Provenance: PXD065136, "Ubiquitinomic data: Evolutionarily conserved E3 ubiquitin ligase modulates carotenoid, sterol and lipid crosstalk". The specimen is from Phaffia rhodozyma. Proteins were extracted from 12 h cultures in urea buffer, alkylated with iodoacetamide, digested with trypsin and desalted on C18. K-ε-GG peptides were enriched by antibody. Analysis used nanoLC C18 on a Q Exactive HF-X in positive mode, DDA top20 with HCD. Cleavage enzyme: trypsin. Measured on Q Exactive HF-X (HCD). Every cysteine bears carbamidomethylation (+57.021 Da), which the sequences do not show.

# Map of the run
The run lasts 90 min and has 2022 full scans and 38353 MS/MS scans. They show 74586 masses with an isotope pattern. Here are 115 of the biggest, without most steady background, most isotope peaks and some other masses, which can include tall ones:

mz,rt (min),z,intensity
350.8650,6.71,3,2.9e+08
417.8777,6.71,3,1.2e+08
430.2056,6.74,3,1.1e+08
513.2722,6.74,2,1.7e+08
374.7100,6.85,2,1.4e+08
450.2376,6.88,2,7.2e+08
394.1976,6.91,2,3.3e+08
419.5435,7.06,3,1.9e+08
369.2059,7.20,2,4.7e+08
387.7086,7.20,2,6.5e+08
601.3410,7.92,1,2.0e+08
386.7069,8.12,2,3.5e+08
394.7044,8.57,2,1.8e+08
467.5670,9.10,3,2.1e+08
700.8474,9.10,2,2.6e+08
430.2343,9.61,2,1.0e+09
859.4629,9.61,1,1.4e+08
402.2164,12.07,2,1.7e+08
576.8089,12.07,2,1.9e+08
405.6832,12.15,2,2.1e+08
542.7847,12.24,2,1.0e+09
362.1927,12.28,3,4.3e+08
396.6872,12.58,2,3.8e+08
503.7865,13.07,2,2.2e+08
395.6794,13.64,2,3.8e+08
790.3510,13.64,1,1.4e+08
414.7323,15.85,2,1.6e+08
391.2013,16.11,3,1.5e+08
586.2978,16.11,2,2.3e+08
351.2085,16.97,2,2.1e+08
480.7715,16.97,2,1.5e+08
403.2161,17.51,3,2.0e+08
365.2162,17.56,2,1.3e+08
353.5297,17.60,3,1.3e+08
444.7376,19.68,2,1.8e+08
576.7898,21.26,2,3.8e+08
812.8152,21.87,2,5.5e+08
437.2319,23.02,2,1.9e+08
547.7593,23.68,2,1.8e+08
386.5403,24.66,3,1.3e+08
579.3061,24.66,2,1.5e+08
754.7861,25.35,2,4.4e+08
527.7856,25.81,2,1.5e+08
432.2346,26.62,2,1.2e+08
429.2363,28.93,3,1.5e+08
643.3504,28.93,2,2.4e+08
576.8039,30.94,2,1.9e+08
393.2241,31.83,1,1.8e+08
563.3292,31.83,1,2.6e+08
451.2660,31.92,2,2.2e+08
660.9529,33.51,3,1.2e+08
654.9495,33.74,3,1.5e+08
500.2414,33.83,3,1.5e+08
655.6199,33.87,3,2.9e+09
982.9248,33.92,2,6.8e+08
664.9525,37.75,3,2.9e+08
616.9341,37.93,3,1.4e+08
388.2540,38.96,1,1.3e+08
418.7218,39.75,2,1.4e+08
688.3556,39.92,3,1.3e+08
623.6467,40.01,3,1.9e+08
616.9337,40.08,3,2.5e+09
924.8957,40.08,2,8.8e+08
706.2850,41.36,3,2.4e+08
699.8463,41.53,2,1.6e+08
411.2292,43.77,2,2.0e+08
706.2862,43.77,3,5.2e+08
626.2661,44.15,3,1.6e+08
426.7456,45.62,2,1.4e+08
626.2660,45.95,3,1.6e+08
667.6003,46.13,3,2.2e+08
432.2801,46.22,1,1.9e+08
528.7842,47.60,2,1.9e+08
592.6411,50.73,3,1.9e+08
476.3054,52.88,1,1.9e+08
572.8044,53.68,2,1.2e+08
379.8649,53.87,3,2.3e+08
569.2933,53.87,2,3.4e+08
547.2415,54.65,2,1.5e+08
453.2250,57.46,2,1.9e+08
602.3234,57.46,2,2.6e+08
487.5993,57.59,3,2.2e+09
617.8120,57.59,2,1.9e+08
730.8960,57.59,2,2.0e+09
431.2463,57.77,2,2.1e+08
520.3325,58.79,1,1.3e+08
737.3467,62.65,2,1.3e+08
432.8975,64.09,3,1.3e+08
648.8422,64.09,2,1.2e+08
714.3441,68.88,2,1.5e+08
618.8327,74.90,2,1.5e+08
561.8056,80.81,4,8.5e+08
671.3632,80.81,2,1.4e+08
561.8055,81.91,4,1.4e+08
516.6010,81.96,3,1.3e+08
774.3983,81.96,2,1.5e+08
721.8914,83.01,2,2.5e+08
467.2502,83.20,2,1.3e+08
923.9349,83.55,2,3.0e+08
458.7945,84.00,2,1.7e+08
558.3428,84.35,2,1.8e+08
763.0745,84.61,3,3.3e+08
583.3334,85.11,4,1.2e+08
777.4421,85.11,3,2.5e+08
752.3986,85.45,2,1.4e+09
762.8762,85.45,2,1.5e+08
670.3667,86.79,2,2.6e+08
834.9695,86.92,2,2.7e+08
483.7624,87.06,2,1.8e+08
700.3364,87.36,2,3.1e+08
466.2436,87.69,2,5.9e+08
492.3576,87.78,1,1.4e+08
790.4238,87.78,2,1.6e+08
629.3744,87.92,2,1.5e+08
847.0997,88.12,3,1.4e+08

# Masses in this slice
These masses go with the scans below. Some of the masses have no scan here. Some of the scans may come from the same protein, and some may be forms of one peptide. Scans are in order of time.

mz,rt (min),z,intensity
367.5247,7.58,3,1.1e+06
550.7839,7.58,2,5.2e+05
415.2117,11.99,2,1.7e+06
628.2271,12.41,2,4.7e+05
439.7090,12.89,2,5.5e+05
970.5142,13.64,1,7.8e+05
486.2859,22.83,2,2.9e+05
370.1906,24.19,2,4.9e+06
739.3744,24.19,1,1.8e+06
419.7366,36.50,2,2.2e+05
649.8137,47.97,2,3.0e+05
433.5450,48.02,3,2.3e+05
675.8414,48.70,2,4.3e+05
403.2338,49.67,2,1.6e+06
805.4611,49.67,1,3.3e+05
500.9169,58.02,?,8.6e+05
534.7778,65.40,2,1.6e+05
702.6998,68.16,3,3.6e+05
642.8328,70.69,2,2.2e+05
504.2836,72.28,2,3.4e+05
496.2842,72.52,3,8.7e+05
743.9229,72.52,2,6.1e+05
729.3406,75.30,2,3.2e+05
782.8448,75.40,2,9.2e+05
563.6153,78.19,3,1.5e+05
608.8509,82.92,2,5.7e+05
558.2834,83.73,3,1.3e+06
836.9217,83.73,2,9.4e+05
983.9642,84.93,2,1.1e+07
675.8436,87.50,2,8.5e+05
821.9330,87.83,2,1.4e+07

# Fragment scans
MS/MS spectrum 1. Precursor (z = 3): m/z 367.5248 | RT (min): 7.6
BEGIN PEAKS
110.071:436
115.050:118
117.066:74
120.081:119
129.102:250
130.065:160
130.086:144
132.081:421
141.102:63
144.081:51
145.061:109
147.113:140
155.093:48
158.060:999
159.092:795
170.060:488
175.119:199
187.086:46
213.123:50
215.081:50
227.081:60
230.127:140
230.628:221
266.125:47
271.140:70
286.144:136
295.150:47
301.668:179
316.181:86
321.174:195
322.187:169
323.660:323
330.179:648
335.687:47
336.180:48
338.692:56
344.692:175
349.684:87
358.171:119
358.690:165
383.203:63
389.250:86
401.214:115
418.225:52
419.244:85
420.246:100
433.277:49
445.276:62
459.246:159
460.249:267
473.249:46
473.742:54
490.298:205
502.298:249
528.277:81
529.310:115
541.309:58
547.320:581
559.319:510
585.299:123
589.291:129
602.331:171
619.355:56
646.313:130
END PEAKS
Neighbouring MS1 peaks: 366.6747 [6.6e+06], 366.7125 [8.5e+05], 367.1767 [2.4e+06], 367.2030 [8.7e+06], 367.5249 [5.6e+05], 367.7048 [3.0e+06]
Fragment assignments: 110.071 (imm(H)); 129.102 (y1-H2O); 321.174 (y3); 344.692 (y6²⁺); 130.086 (y1-NH3); 147.113 (y1); 230.127 (y6³⁺); 120.081 (imm(F)); 473.742 (y8-NH3²⁺); 418.225 (y4); 336.180 (y6-NH3²⁺); 335.687 (y6-H2O²⁺); 266.125 (b2); 473.249 (y8-H2O²⁺)
Call: HQFNRPSSK (probable, 90%)

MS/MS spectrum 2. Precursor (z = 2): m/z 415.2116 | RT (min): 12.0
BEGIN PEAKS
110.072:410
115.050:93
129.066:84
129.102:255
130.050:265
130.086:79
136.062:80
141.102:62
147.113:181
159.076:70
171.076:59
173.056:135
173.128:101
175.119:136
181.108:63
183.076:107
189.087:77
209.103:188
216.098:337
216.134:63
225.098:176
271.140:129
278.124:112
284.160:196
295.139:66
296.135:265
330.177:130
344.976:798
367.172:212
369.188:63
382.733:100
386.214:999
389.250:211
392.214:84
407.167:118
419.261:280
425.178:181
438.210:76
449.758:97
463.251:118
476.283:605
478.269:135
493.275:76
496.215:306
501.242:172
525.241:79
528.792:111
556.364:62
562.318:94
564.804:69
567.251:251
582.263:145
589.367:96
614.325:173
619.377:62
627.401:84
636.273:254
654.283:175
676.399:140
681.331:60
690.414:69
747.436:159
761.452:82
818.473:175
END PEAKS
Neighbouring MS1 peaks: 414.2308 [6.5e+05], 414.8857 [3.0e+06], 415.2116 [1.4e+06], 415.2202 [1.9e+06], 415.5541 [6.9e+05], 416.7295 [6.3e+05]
Fragment assignments: 386.214 (y3); 216.098 (b2); 614.325 (y5); 501.242 (y4); 175.119 (y1); 369.188 (y3-NH3)
Call: TNIDPNR (probable, 95%)

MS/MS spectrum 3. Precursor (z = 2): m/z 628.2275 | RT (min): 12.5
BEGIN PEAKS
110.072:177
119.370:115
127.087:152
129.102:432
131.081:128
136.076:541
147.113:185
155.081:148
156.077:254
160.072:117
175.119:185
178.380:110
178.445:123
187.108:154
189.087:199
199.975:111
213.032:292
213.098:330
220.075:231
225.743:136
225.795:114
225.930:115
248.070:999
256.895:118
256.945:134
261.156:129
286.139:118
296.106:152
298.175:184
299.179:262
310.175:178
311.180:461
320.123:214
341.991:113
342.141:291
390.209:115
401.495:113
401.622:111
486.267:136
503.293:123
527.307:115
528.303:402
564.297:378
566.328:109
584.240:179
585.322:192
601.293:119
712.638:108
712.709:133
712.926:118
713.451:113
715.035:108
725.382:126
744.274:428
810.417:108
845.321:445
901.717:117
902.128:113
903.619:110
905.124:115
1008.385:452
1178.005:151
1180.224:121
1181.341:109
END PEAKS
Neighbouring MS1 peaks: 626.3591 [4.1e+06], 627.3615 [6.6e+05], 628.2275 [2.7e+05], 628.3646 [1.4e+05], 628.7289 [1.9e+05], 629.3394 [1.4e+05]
Fragment assignments: nothing assigned
Call: no peptide assigned

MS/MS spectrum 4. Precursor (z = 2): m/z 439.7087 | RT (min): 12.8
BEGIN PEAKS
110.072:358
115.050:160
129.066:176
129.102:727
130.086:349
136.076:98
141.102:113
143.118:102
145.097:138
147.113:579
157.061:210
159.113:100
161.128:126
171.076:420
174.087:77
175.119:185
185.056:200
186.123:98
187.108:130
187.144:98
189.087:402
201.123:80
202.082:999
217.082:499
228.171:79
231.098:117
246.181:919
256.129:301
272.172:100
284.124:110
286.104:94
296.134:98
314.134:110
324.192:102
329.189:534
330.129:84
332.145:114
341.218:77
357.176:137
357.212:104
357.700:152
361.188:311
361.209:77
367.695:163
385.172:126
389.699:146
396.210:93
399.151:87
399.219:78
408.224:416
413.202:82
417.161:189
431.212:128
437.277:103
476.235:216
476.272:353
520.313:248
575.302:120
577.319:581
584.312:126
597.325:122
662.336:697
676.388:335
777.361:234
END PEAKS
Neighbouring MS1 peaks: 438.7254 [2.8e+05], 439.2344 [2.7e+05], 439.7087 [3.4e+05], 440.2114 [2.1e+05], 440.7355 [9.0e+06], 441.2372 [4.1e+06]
Fragment assignments: 246.181 (y2); 129.102 (y1-H2O); 662.336 (y6); 147.113 (y1); 217.082 (b2); 189.087 (a2); 130.086 (y1-NH3); 777.361 (y7); 476.235 (y4); 417.161 (int. DSVD); 385.172 (b4-H2O); 575.302 (y5); 286.104 (b3-H2O); 330.129 (int. VDD); 228.171 (y2-H2O); 361.209 (y3)
Call: TDSVDDVK (secure, 99%)

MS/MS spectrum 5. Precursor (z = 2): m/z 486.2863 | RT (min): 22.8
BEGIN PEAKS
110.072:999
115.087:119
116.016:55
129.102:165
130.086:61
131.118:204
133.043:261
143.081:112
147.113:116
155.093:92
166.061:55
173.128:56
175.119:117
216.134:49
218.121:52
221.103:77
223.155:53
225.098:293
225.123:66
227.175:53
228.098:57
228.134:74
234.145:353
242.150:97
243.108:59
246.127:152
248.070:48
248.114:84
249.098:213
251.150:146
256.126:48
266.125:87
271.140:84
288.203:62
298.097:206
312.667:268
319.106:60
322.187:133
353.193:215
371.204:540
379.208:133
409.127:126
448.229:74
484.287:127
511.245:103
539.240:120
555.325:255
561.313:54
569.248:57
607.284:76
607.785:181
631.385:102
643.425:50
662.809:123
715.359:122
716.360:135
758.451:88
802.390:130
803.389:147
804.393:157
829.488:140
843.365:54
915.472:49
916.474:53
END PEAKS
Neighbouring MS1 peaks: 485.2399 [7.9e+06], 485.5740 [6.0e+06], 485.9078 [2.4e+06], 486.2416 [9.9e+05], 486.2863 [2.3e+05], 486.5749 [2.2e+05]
Fragment assignments: 829.488 (y6); 115.087 (a2); 175.119 (y1); 143.081 (b2); 758.451 (y5); 288.203 (y2); 643.425 (y4)
Call: AAADK[GG]LIR (probable, 90%)
Another precursor seems to contribute: IQHCISCAIHSK, 3+, precursor 485.24. Ions: 147.113 (y1); 234.145 (y2); 242.150 (b2); 371.204 (y3); 379.208 (b3); 484.287 (y4); 539.240 (b4); 555.325 (y5); 715.359 (y6); 802.390 (y7); 915.472 (y8)

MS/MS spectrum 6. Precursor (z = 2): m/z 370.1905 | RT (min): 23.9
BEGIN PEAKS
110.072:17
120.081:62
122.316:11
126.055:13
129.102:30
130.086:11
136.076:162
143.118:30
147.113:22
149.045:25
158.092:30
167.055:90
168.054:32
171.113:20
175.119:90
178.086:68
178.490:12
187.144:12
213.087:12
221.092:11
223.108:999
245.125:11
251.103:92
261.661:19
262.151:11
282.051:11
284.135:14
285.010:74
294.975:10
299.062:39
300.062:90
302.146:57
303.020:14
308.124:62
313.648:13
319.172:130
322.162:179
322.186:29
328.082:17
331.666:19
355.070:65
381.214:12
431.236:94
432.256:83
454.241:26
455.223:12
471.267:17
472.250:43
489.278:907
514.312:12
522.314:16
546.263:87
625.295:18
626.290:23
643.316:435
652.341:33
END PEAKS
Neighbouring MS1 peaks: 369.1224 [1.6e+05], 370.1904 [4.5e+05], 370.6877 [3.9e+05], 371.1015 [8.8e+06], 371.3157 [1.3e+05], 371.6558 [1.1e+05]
Fragment assignments: 223.108 (a2); 489.278 (y5); 136.076 (imm(Y)); 319.172 (y3); 251.103 (b2); 175.119 (y1); 432.256 (y4); 308.124 (b3); 302.146 (y3-NH3); 472.250 (y5-NH3); 652.341 (y6); 158.092 (y1-NH3); 143.118 (int. GL-CO); 171.113 (int. GL); 471.267 (y5-H2O); 245.125 (y2-NH3); 262.151 (y2); 221.092 (int. YG)
Call: SYGLGSR (secure, 99%)

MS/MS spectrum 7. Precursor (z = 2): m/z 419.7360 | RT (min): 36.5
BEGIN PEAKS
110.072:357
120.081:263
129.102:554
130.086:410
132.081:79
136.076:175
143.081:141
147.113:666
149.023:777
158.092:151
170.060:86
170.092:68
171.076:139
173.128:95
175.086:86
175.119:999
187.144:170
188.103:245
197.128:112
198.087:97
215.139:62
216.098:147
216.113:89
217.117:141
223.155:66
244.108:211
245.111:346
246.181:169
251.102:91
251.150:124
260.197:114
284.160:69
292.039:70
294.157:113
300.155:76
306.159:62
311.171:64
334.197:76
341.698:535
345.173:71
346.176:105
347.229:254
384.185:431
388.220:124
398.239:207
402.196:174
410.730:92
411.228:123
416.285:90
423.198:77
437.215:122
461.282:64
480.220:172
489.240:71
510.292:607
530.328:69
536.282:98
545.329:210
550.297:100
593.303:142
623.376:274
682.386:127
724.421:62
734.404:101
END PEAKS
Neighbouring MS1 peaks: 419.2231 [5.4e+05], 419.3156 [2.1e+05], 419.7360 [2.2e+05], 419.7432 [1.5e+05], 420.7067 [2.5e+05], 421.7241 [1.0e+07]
Fragment assignments: 147.113 (y1); 510.292 (y4); 129.102 (y1-H2O); 130.086 (y1-NH3); 623.376 (y5); 347.229 (y3); 188.103 (a2); 136.076 (imm(Y)); 216.098 (b2); 411.228 (parent-NH3²⁺); 260.197 (y2); 198.087 (b2-H2O); 410.730 (parent-H2O²⁺); 311.171 (b3-H2O); 724.421 (y6)
Call: NTIYSIK (secure, 99%)

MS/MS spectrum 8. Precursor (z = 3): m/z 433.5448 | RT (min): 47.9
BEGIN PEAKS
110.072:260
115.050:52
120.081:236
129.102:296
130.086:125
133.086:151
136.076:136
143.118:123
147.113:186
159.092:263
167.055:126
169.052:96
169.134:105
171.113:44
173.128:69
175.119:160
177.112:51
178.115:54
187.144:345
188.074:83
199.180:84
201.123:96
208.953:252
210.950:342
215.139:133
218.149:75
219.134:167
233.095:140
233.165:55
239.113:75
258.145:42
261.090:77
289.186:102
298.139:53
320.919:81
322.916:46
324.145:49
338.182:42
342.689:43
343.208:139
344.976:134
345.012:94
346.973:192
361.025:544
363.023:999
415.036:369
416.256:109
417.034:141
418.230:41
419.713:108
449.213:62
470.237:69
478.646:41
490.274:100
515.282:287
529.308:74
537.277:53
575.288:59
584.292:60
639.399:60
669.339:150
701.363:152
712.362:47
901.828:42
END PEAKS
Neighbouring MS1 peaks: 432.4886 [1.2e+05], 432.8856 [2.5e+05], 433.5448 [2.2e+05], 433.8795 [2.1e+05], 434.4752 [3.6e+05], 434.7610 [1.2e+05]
Fragment assignments: 129.102 (y1-H2O); 515.282 (y5); 159.092 (imm(W)); 110.072 (imm(H)); 147.113 (y1); 701.363 (y6); 233.095 (a2); 130.086 (y1-NH3); 419.713 (y7²⁺); 289.186 (y3); 201.123 (y2-NH3); 261.090 (b2); 218.149 (y2); 470.237 (y8²⁺); 584.292 (y10²⁺); 575.288 (y10-H2O²⁺); 298.139 (int. PEA); 338.182 (int. VTH); 258.145 (y5²⁺); 418.230 (y4)
Call: MEVTHWPEAAK (secure, 99%)

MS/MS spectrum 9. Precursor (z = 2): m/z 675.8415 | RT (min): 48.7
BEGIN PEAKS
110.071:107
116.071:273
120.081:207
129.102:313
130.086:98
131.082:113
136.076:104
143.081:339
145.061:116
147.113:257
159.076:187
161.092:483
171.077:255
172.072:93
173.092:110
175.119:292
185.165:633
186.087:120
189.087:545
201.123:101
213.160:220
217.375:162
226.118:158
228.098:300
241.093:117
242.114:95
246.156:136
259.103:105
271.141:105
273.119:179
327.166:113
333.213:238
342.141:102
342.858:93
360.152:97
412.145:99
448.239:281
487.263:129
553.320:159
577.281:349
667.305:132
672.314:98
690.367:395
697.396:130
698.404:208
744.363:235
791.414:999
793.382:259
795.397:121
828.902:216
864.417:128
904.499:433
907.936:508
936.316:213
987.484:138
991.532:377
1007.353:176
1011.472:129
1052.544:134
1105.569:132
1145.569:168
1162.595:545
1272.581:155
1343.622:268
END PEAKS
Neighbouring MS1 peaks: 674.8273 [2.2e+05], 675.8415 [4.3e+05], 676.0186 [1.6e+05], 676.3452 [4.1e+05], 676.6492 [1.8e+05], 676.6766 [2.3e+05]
Fragment assignments: 791.414 (y7); 189.087 (b2); 1162.595 (y11); 161.092 (a2); 904.499 (y8); 690.367 (y6); 991.532 (y9); 577.281 (y5); 129.102 (y1-H2O); 228.098 (b3-H2O); 448.239 (y4); 147.113 (y1); 171.077 (b2-H2O); 333.213 (y3); 159.076 (int. TG); 273.119 (int. TGN); 1145.569 (y11-NH3); 1105.569 (y10); 487.263 (y9-H2O²⁺); 241.093 (int. GNS-H2O); 131.082 (int. TG-CO); 259.103 (int. GNS); 342.141 (b4-H2O); 201.123 (int. SL); 130.086 (y1-NH3); 360.152 (b4); 172.072 (int. GN)
Call: STGNSLTLEDSVK (secure, 99%)

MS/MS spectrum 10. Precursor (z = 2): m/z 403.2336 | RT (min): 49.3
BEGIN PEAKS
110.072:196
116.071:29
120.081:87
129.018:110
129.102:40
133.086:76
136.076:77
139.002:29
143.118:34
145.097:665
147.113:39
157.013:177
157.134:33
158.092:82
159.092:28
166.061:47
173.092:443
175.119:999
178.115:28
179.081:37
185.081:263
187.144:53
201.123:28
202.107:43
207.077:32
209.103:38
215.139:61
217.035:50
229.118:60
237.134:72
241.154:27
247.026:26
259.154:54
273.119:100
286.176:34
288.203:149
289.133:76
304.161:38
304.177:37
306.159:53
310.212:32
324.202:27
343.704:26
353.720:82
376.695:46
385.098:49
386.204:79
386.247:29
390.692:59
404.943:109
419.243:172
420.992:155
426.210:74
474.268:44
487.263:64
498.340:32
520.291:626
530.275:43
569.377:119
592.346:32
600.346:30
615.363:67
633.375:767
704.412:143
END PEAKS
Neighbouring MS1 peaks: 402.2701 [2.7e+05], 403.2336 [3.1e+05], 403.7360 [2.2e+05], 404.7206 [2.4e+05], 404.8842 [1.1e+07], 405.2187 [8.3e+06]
Fragment assignments: 175.119 (y1); 633.375 (y5); 145.097 (a2); 520.291 (y4); 173.092 (b2); 419.243 (y3); 704.412 (y6); 158.092 (y1-NH3); 289.133 (y2-NH3); 615.363 (y5-H2O); 215.139 (int. LT); 306.159 (y2); 187.144 (int. LT-CO); 286.176 (b3); 343.704 (y6-H2O²⁺)
Call: TALTLMR (secure, 99%)

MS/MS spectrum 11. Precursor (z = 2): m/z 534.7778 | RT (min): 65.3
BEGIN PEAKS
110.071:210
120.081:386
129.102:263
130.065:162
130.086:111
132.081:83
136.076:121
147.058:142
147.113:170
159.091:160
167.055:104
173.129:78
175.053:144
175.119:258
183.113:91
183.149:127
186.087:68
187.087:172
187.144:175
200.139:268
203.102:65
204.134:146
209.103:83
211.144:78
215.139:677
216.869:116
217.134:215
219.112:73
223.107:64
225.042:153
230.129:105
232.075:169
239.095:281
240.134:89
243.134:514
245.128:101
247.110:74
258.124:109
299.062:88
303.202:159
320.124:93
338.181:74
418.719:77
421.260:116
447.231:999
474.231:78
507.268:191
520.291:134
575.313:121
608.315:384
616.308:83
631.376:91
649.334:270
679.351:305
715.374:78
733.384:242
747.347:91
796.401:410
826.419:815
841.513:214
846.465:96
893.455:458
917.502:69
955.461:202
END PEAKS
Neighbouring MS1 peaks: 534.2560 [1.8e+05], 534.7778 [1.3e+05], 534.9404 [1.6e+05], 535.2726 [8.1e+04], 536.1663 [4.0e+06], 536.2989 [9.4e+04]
Fragment assignments: 826.419 (y7); 215.139 (a2); 243.134 (b2); 120.081 (imm(F)); 608.315 (y5); 679.351 (y6); 175.119 (y1); 955.461 (y8); 507.268 (y4)
Call: IEFATGFQR (secure, 99%)

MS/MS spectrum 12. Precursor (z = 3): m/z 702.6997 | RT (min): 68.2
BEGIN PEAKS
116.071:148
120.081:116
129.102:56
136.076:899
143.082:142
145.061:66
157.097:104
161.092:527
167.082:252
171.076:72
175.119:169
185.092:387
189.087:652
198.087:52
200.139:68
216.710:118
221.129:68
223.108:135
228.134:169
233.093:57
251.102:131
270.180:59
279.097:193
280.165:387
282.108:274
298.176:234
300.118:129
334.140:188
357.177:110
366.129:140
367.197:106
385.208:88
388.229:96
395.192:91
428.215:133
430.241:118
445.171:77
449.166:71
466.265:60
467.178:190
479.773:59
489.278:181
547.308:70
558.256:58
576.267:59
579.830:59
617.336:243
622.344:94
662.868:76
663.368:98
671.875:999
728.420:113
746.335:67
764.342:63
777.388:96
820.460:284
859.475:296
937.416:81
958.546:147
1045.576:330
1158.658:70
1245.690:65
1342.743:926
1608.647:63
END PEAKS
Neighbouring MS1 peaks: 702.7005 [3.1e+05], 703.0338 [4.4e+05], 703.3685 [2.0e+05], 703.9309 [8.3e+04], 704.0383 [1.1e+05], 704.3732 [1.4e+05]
Fragment assignments: 671.875 (y11²⁺); 1342.743 (y11); 136.076 (imm(Y)); 189.087 (b2); 161.092 (a2); 185.092 (int. PS); 280.165 (int. PSI-H2O); 1045.576 (y8); 859.475 (y6); 820.460 (y14²⁺); 282.108 (int. DPS-H2O); 167.082 (int. PS-H2O); 617.336 (y5); 298.176 (int. PSI); 279.097 (int. YD); 467.178 (b4); 334.140 (b3-H2O); 489.278 (y4); 175.119 (y1); 958.546 (y7); 366.129 (int. SYD); 223.108 (int. SY-CO); 251.102 (int. SY); 300.118 (int. DPS); 430.241 (y6²⁺); 728.420 (y12²⁺); 157.097 (int. PS-CO); 663.368 (y11-NH3²⁺); 388.229 (y3); 385.208 (int. SIPS); 662.868 (y11-H2O²⁺); 171.076 (b2-H2O); 449.166 (b4-H2O); 1158.658 (y9); 746.335 (b7-H2O); 1245.690 (y10); 764.342 (b7); 479.773 (y7²⁺); 579.830 (y9²⁺); 233.093 (int. SY-H2O)
Call: TSYDPSIPSLSVK[GG]QTNVR (secure, 99%)

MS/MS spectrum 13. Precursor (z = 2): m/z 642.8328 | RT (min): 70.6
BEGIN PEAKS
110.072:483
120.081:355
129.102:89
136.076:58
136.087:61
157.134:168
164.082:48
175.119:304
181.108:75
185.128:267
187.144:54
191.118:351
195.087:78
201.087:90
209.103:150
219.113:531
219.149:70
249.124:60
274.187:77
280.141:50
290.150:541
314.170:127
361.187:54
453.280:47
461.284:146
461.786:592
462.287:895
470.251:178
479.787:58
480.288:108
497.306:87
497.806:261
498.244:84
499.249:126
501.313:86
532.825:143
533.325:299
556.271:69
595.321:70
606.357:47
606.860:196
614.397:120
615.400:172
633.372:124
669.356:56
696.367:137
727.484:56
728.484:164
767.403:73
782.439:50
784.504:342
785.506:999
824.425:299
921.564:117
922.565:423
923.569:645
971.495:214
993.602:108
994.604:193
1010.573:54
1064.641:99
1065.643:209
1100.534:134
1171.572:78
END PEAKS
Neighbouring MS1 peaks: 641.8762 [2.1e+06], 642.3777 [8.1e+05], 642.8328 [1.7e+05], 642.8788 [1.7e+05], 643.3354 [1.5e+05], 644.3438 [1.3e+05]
Fragment assignments: 120.081 (imm(F)); 175.119 (y1); 824.425 (y8); 185.128 (b2); 971.495 (y9); 157.134 (a2); 696.367 (y6); 1100.534 (y10); 314.170 (b3); 1171.572 (y11); 767.403 (y7); 595.321 (y5)
Call: IAEFGATTAFTR (secure, 99%)
Another precursor seems to contribute: AFAAHGLLQVVR, 2+, precursor 641.37. Ions: 219.113 (b2); 274.187 (y2); 290.150 (b3); 361.187 (b4); 498.244 (b5); 501.313 (y4); 614.397 (y5); 727.484 (y6); 784.504 (y7); 921.564 (y8)

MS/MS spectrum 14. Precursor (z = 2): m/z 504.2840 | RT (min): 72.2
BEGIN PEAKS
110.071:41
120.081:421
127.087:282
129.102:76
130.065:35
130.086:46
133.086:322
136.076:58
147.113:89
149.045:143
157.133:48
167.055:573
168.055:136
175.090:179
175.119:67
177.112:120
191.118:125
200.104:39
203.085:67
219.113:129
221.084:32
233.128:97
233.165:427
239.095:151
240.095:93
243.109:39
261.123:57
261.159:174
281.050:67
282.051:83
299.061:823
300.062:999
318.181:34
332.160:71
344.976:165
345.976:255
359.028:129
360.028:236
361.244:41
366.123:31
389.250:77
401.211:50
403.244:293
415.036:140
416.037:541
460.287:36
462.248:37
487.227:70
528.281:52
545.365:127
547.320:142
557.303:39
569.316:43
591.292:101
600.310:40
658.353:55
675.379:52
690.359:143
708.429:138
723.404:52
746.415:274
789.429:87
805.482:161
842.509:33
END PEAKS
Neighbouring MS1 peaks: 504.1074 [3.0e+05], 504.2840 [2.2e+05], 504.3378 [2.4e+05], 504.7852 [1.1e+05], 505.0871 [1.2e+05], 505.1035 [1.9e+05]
Fragment assignments: 403.244 (y7²⁺); 175.090 (a2); 805.482 (y7); 708.429 (y6); 545.365 (y5); 147.113 (y1); 129.102 (y1-H2O); 203.085 (b2); 136.076 (imm(Y)); 130.086 (y1-NH3); 361.244 (y3)
Call: AMPYAITLK (probable, 90%)

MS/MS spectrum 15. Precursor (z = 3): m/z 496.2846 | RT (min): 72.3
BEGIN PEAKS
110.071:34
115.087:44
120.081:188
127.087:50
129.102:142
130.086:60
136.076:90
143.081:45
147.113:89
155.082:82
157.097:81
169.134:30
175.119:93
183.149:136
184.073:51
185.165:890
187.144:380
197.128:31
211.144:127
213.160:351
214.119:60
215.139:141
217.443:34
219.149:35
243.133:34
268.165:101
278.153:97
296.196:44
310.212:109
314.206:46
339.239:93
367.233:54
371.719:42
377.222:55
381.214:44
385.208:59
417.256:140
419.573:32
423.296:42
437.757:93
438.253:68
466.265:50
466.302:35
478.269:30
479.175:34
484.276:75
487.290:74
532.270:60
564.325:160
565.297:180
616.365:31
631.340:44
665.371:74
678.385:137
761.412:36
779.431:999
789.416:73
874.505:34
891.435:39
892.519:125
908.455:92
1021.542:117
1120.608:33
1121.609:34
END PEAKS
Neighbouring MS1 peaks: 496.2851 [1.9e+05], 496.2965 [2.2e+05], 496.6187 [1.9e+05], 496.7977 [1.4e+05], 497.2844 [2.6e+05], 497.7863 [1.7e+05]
Fragment assignments: 120.081 (imm(F)); 564.325 (y3); 129.102 (a2); 417.256 (y2); 1021.542 (y7); 310.212 (int. PLV); 268.165 (int. GPL); 339.239 (a4); 175.119 (y1); 908.455 (y6); 157.097 (b2); 665.371 (y4); 367.233 (b4); 423.296 (int. PLVL); 891.435 (y6-NH3); 466.302 (b5); 1121.609 (y8 isotope); 1120.608 (y8)
Call: VGPLVLENTFK[GG]R (secure, 99%)
Another precursor seems to contribute: VLTLSTVMK, 2+, precursor 496.30. Ions: 147.113 (y1); 213.160 (b2); 278.153 (y2); 314.206 (b3); 377.222 (y3); 478.269 (y4); 565.297 (y5); 678.385 (y6); 779.431 (y7); 892.519 (y8)

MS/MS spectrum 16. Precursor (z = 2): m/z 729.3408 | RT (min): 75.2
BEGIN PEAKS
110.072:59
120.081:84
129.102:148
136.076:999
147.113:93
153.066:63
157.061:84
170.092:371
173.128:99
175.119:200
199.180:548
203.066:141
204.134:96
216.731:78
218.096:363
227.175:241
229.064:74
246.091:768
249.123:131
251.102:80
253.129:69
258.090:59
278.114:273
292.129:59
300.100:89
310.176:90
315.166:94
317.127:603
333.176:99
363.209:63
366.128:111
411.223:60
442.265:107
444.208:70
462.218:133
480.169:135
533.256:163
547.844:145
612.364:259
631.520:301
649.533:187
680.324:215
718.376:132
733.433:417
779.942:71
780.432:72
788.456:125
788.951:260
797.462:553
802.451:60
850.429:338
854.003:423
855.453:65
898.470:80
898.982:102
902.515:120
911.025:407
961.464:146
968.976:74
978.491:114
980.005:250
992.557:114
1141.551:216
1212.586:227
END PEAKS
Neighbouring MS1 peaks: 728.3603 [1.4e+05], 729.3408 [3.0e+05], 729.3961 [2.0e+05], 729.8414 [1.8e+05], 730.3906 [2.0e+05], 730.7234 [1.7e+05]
Fragment assignments: 136.076 (imm(Y)); 246.091 (b2); 317.127 (b3); 218.096 (a2); 850.429 (y8); 1212.586 (y11); 1141.551 (y10); 680.324 (y6); 533.256 (y5); 129.102 (y1-H2O); 961.464 (y9-NH3); 462.218 (y4); 978.491 (y9); 333.176 (y3); 204.134 (y2); 315.166 (y3-H2O); 147.113 (y1); 300.100 (b3-NH3); 120.081 (imm(F)); 229.064 (b2-NH3); 444.208 (y4-H2O)
Call: NMAYQGIFAEEGK (secure, 99%)

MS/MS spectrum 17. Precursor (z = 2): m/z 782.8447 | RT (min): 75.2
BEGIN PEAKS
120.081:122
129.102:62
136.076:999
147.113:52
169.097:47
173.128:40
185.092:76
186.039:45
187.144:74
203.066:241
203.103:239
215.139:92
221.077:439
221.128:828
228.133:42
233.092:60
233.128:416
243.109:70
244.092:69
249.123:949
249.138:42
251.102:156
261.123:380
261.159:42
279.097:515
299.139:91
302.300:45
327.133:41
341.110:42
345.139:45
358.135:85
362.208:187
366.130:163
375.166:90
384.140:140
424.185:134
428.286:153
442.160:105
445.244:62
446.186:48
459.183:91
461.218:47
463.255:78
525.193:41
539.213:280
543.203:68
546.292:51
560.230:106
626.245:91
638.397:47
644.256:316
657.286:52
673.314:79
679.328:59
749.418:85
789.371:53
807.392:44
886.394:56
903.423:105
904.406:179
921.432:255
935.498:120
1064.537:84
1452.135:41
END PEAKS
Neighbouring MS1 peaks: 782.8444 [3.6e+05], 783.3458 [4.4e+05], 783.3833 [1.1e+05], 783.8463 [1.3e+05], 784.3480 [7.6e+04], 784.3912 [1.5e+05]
Fragment assignments: 136.076 (imm(Y)); 249.123 (b2); 221.128 (a2); 279.097 (int. YD); 221.077 (y2); 233.128 (int. PY-CO); 261.123 (int. PY); 644.256 (y5); 539.213 (int. PYYD); 921.432 (b8); 203.066 (y2-H2O); 203.103 (int. TT); 362.208 (b3); 904.406 (b8-NH3); 366.130 (y3-H2O); 251.102 (int. YD-CO); 384.140 (y3); 424.185 (int. PYY); 120.081 (imm(F)); 903.423 (b8-H2O); 442.160 (int. YYD); 215.139 (int. IT); 459.183 (int. TDQN); 299.139 (int. YY-CO); 626.245 (y5-H2O); 375.166 (int. NPY); 358.135 (int. DQN); 463.255 (b4); 185.092 (int. TT-H2O); 187.144 (int. IT-CO); 243.109 (int. QN); 244.092 (int. DQ); 445.244 (b4-H2O); 679.328 (b6); 789.371 (b7-H2O); 546.292 (b5-H2O); 446.186 (int. TTDQ); 345.139 (int. TDQ); 807.392 (b7); 261.159 (int. FI); 327.133 (int. YY)
Call: TFITTDQNPYYDS (secure, 99%)

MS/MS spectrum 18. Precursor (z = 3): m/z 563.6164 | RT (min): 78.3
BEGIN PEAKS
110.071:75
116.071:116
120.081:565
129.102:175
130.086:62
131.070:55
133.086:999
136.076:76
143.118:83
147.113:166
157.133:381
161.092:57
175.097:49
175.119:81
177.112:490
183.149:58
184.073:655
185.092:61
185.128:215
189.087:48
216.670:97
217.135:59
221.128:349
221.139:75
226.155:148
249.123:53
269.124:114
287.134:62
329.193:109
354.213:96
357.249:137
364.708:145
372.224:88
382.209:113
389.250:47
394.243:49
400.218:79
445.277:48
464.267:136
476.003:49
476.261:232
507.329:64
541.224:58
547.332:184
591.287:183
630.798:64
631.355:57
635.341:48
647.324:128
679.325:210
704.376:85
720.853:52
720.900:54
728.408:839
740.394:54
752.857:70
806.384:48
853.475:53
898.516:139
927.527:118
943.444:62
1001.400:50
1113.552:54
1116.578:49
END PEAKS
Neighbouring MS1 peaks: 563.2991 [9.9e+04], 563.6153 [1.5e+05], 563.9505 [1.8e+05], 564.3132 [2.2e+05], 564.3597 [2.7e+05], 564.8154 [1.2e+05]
Fragment assignments: 120.081 (imm(F)); 157.133 (a2); 185.128 (b2); 679.325 (y12²⁺); 129.102 (y1-H2O); 147.113 (y1); 357.249 (y3); 647.324 (y12-CH4SO²⁺); 110.071 (imm(H)); 752.857 (y13²⁺); 630.798 (y11²⁺); 130.086 (y1-NH3); 943.444 (y8); 1113.552 (y10); 720.853 (y13-CH4SO²⁺); 806.384 (y7)
Call: ALFPM[Oxidation]GLHCTGMPIK (secure, 99%)
Another precursor seems to contribute: GATGLPWQGLK, 2+, precursor 564.31. Ions: 287.134 (b4); 400.218 (b5); 445.277 (y4); 631.355 (y5); 728.408 (y6); 898.516 (y8)

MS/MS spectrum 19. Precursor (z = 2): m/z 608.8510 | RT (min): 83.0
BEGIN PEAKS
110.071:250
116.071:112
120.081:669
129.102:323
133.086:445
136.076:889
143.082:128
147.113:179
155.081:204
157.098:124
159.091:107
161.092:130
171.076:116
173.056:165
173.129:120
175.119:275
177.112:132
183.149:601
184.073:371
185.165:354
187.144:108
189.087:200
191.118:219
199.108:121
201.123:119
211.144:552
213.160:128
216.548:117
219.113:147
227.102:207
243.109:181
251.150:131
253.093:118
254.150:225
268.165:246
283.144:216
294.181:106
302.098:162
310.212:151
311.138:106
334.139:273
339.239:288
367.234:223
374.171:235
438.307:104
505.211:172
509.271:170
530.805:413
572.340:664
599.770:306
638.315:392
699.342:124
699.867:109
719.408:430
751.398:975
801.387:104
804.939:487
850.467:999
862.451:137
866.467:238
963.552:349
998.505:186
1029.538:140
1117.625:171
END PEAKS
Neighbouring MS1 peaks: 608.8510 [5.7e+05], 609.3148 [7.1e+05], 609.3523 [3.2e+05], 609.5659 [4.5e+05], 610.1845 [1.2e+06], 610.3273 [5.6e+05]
Relative to scan 15, this peptide measures about 270.14 Da lighter. The peaks in common include that scan's b2 and b4. Moved by the same mass: that scan's y2 to 147.113 (y1 here), y3 to 294.181 (y2 here), y6 to 638.315 (y5 here), y7 to 751.398 (y6 here), y8 to 850.467 (y7 here).
Fragment assignments: 850.467 (y7); 751.398 (y6); 120.081 (imm(F)); 530.805 (y9²⁺); 638.315 (y5); 963.552 (y8); 129.102 (a2); 339.239 (a4); 268.165 (int. GPL); 254.150 (b3); 367.234 (b4); 147.113 (y1); 1117.625 (y10); 509.271 (y4); 310.212 (int. PLV); 157.098 (b2); 294.181 (y2)
Call: VGPLVLENTFK (secure, 99%)

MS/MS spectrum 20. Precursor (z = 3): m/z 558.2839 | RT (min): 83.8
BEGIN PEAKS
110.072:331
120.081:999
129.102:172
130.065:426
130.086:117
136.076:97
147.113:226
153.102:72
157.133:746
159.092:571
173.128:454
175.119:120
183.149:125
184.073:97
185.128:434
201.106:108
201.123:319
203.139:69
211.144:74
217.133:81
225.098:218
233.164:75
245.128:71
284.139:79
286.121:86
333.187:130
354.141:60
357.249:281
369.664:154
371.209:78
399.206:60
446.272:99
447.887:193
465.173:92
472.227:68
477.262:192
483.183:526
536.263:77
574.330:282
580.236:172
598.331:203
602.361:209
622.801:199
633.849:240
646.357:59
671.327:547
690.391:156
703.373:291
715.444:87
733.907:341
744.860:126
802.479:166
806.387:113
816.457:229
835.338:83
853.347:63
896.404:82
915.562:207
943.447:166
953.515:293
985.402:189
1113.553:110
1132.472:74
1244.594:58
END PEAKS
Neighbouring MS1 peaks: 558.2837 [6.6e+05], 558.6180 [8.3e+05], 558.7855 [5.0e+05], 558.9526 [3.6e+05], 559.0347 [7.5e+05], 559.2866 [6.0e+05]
Relative to scan 18, the neutral mass is about 16.00 Da lighter. Recurring here: that scan's b2, y1, y3, y7, y8 and y10. Moved by the same mass, divided by the ion's charge: that scan's y11²⁺ to 622.801, y12²⁺ to 671.327, y13²⁺ to 744.860.
Fragment assignments: 120.081 (imm(F)); 157.133 (a2); 671.327 (y12²⁺); 185.128 (b2); 110.072 (imm(H)); 357.249 (y3); 147.113 (y1); 622.801 (y11²⁺); 447.887 (y12³⁺); 129.102 (y1-H2O); 943.447 (y8); 744.860 (y13²⁺); 130.086 (y1-NH3); 806.387 (y7); 1113.553 (y10); 286.121 (int. PMG); 536.263 (int. PMGLH); 472.227 (y8²⁺); 399.206 (int. PMGL); 646.357 (y6); 1244.594 (y11)
Call: ALFPMGLHCTGMPIK (secure, 99%)
Another precursor seems to contribute: TVLSLGLISGR, 2+, precursor 558.34. Ions: 175.119 (y1); 201.123 (b2); 602.361 (y6); 715.444 (y7); 802.479 (y8); 915.562 (y9)

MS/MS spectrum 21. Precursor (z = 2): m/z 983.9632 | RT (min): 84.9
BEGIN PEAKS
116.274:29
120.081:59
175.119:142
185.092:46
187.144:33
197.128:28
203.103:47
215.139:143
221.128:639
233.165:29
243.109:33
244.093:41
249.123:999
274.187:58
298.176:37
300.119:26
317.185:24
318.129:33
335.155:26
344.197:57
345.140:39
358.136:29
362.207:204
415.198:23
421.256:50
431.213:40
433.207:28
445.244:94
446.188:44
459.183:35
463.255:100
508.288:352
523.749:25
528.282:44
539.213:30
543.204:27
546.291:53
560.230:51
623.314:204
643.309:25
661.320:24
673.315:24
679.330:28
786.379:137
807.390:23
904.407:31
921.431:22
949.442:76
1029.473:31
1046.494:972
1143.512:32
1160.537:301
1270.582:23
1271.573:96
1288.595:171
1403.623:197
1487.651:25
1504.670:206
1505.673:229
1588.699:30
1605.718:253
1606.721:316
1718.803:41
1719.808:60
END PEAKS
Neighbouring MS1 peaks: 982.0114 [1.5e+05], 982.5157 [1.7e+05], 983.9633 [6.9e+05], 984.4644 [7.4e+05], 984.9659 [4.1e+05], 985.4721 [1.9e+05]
Compared with scan 17, this peptide measures about 402.24 Da heavier. Shared peaks include that scan's b2, b3, b4, b6, b7 and b8. Moved by the same mass: that scan's y2 to 623.314 (y5 here), y3 to 786.379 (y6 here), y5 to 1046.494 (y8 here).
Fragment assignments: 249.123 (b2); 1046.494 (y8); 221.128 (a2); 508.288 (y4); 1606.721 (y13 isotope); 1160.537 (y9); 1605.718 (y13); 1505.673 (y12 isotope); 1504.670 (y12); 623.314 (y5); 362.207 (b3); 1403.623 (y11); 1288.595 (y10); 215.139 (int. IT); 175.119 (y1); 786.379 (y6); 463.255 (b4); 1271.573 (y10-NH3); 445.244 (b4-H2O); 949.442 (y7); 1719.808 (y14 isotope); 120.081 (imm(F)); 274.187 (y2); 344.197 (b3-H2O); 546.291 (b5-H2O); 421.256 (y3); 203.103 (int. TT); 185.092 (int. TT-H2O); 446.188 (int. TTDQ); 244.093 (int. DQ); 1718.803 (y14); 431.213 (int. ITTD); 345.140 (int. TDQ); 459.183 (int. TDQN); 187.144 (int. IT-CO); 243.109 (int. QN); 318.129 (int. TTD); 1143.512 (y9-NH3); 1029.473 (y8-NH3); 904.407 (b8-NH3); 1588.699 (y13-NH3); 539.213 (int. PYYD); 358.136 (int. DQN); 197.128 (int. IT-H2O); 679.330 (b6); 300.119 (int. TTD-H2O); 1487.651 (y12-NH3); 523.749 (y8²⁺); 661.320 (b6-H2O); 807.390 (b7); 1270.582 (y10-H2O); 921.431 (b8)
Call: TFITTDQNPYYDSFVR (secure, 99%)

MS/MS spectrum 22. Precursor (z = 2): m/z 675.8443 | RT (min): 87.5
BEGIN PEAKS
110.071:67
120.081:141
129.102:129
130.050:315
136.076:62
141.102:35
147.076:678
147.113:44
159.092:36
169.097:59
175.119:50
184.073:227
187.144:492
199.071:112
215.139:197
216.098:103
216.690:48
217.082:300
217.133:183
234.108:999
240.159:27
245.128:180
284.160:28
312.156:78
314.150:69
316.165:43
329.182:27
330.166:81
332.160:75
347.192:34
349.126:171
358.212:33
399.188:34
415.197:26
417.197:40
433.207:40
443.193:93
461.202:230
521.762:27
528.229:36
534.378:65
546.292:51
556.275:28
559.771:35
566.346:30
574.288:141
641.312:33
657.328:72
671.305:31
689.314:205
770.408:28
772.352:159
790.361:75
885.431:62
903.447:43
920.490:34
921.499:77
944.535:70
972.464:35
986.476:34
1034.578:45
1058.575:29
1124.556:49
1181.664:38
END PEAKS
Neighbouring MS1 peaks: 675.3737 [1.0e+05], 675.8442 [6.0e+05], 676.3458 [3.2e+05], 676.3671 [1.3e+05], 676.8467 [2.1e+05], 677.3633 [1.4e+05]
Fragment assignments: 234.108 (y2); 147.076 (y1); 187.144 (a2); 130.050 (y1-NH3); 217.082 (y2-NH3); 461.202 (int. PFSE); 689.314 (int. PFSEID); 215.139 (b2); 217.133 (int. PF-CO); 245.128 (int. PF); 120.081 (imm(F)); 574.288 (int. PFSEI); 216.098 (y2-H2O); 330.166 (y3-NH3); 332.160 (int. PFS); 657.328 (b6-H2O); 314.150 (int. PFS-H2O); 885.431 (b8-H2O); 546.292 (b5); 903.447 (b8); 417.197 (int. DTLS); 986.476 (b9-H2O); 347.192 (y3); 358.212 (int. LPF); 770.408 (b7-H2O); 329.182 (y3-H2O)
Call: TLPFSEIDTLSQ (secure, 98%)

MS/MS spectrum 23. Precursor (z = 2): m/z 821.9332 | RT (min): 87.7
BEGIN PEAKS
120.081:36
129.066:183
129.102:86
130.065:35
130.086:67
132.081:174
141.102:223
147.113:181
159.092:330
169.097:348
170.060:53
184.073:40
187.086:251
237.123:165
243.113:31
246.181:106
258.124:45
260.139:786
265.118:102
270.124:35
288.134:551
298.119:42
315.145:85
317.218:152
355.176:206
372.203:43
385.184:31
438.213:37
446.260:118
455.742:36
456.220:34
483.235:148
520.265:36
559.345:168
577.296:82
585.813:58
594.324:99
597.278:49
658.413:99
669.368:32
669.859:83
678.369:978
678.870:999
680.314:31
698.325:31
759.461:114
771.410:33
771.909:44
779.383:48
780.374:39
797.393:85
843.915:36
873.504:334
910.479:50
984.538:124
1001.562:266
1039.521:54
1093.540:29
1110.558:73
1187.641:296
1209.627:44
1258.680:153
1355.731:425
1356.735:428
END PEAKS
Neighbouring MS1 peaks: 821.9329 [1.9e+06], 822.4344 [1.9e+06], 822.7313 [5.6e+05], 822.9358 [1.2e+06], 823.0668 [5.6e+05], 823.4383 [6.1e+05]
Fragment assignments: 678.870 (y12²⁺ isotope); 678.369 (y12²⁺); 260.139 (a2); 288.134 (b2); 1356.735 (y12 isotope); 1355.731 (y12); 169.097 (int. PA); 873.504 (y8); 159.092 (imm(W)); 1187.641 (y10); 1001.562 (y9); 141.102 (int. PA-CO); 355.176 (int. WPA); 147.113 (y1); 559.345 (y5); 1258.680 (y11); 317.218 (y3); 483.235 (int. PAWQ); 984.538 (y9-NH3); 446.260 (y4); 759.461 (y7); 246.181 (y2); 594.324 (y10²⁺); 658.413 (y6); 129.102 (y1-H2O); 315.145 (int. WQ); 669.859 (y12-NH3²⁺); 130.086 (y1-NH3); 585.813 (y10-NH3²⁺); 597.278 (int. PAWQN); 258.124 (int. AW); 771.909 (y13²⁺ isotope); 438.213 (b4-H2O); 270.124 (b2-H2O); 456.220 (b4); 771.410 (y13²⁺); 669.368 (y12-H2O²⁺); 385.184 (b3); 698.325 (int. PAWQNT)
Call: TWPAWQNTVLEAVK (secure, 99%)

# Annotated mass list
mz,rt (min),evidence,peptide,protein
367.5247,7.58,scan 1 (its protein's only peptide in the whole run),HQFNRPSSK,"Histone deacetylase complex, catalytic component HDA1 (A0A0F7SPG3) (rests on one peptide)"
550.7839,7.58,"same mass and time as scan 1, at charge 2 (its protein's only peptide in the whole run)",HQFNRPSSK,"Histone deacetylase complex, catalytic component HDA1 (A0A0F7SPG3) (rests on one peptide)"
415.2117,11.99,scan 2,TNIDPNR,YAP6
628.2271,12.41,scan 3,not assigned,-
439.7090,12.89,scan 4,TDSVDDVK,leucine--tRNA ligase (A0A0F7SJW3)
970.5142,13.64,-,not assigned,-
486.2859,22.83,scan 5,AAADK[GG]LIR,leucine--tRNA ligase (A0A0F7SJW3)
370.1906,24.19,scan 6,SYGLGSR,leucine--tRNA ligase (A0A0F7SJW3)
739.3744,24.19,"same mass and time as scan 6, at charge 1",SYGLGSR,leucine--tRNA ligase (A0A0F7SJW3)
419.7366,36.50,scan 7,NTIYSIK,leucine--tRNA ligase (A0A0F7SJW3)
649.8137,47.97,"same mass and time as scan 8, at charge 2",MEVTHWPEAAK,leucine--tRNA ligase (A0A0F7SJW3)
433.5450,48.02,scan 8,MEVTHWPEAAK,leucine--tRNA ligase (A0A0F7SJW3)
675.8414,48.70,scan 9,STGNSLTLEDSVK,leucine--tRNA ligase (A0A0F7SJW3)
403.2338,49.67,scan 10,TALTLMR,YAP6
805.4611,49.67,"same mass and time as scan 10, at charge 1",TALTLMR,YAP6
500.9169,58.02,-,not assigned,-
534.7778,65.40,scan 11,IEFATGFQR,leucine--tRNA ligase (A0A0F7SJW3)
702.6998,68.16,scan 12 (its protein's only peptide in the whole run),TSYDPSIPSLSVK[GG]QTNVR,Fe2 /Zn2 regulated transporter (A0A0F7SEY8) (rests on one peptide)
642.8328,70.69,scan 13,IAEFGATTAFTR,leucine--tRNA ligase (A0A0F7SJW3)
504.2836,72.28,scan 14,AMPYAITLK,leucine--tRNA ligase (A0A0F7SJW3)
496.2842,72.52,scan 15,VGPLVLENTFK[GG]R,leucine--tRNA ligase (A0A0F7SJW3)
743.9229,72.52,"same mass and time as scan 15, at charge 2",VGPLVLENTFK[GG]R,leucine--tRNA ligase (A0A0F7SJW3)
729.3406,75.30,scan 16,NMAYQGIFAEEGK,leucine--tRNA ligase (A0A0F7SJW3)
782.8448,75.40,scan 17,TFITTDQNPYYDS,leucine--tRNA ligase (A0A0F7SJW3)
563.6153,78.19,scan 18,ALFPM[Oxidation]GLHCTGMPIK,leucine--tRNA ligase (A0A0F7SJW3)
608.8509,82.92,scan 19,VGPLVLENTFK,leucine--tRNA ligase (A0A0F7SJW3)
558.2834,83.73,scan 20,ALFPMGLHCTGMPIK,leucine--tRNA ligase (A0A0F7SJW3)
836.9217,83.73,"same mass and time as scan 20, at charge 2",ALFPMGLHCTGMPIK,leucine--tRNA ligase (A0A0F7SJW3)
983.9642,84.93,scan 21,TFITTDQNPYYDSFVR,leucine--tRNA ligase (A0A0F7SJW3)
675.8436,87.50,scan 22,TLPFSEIDTLSQ,leucine--tRNA ligase (A0A0F7SJW3)
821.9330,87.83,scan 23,TWPAWQNTVLEAVK,leucine--tRNA ligase (A0A0F7SJW3)

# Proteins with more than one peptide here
- Scans 2 and 10: 2 peptides of YAP6 transcription factor (YAP6, A0A977J5T0, Phaffia rhodozyma). These scans cover residues 344-350 and 358-364 of its 465 residues.
- Scans 4, 5, 6, 7, 8, 9, 11, 13, 14, 15, 16, 17, 18, 19, 20, 21, 22 and 23: 17 peptides of leucine--tRNA ligase (A0A0F7SJW3, Phaffia rhodozyma). These scans cover residues 16-27, 98-106, 112-134, 237-252, 270-276, 302-312, 372-384, 611-617, 753-765, 978-991, 998-1005, 1021-1029 and 1032-1055 of its 1113 residues.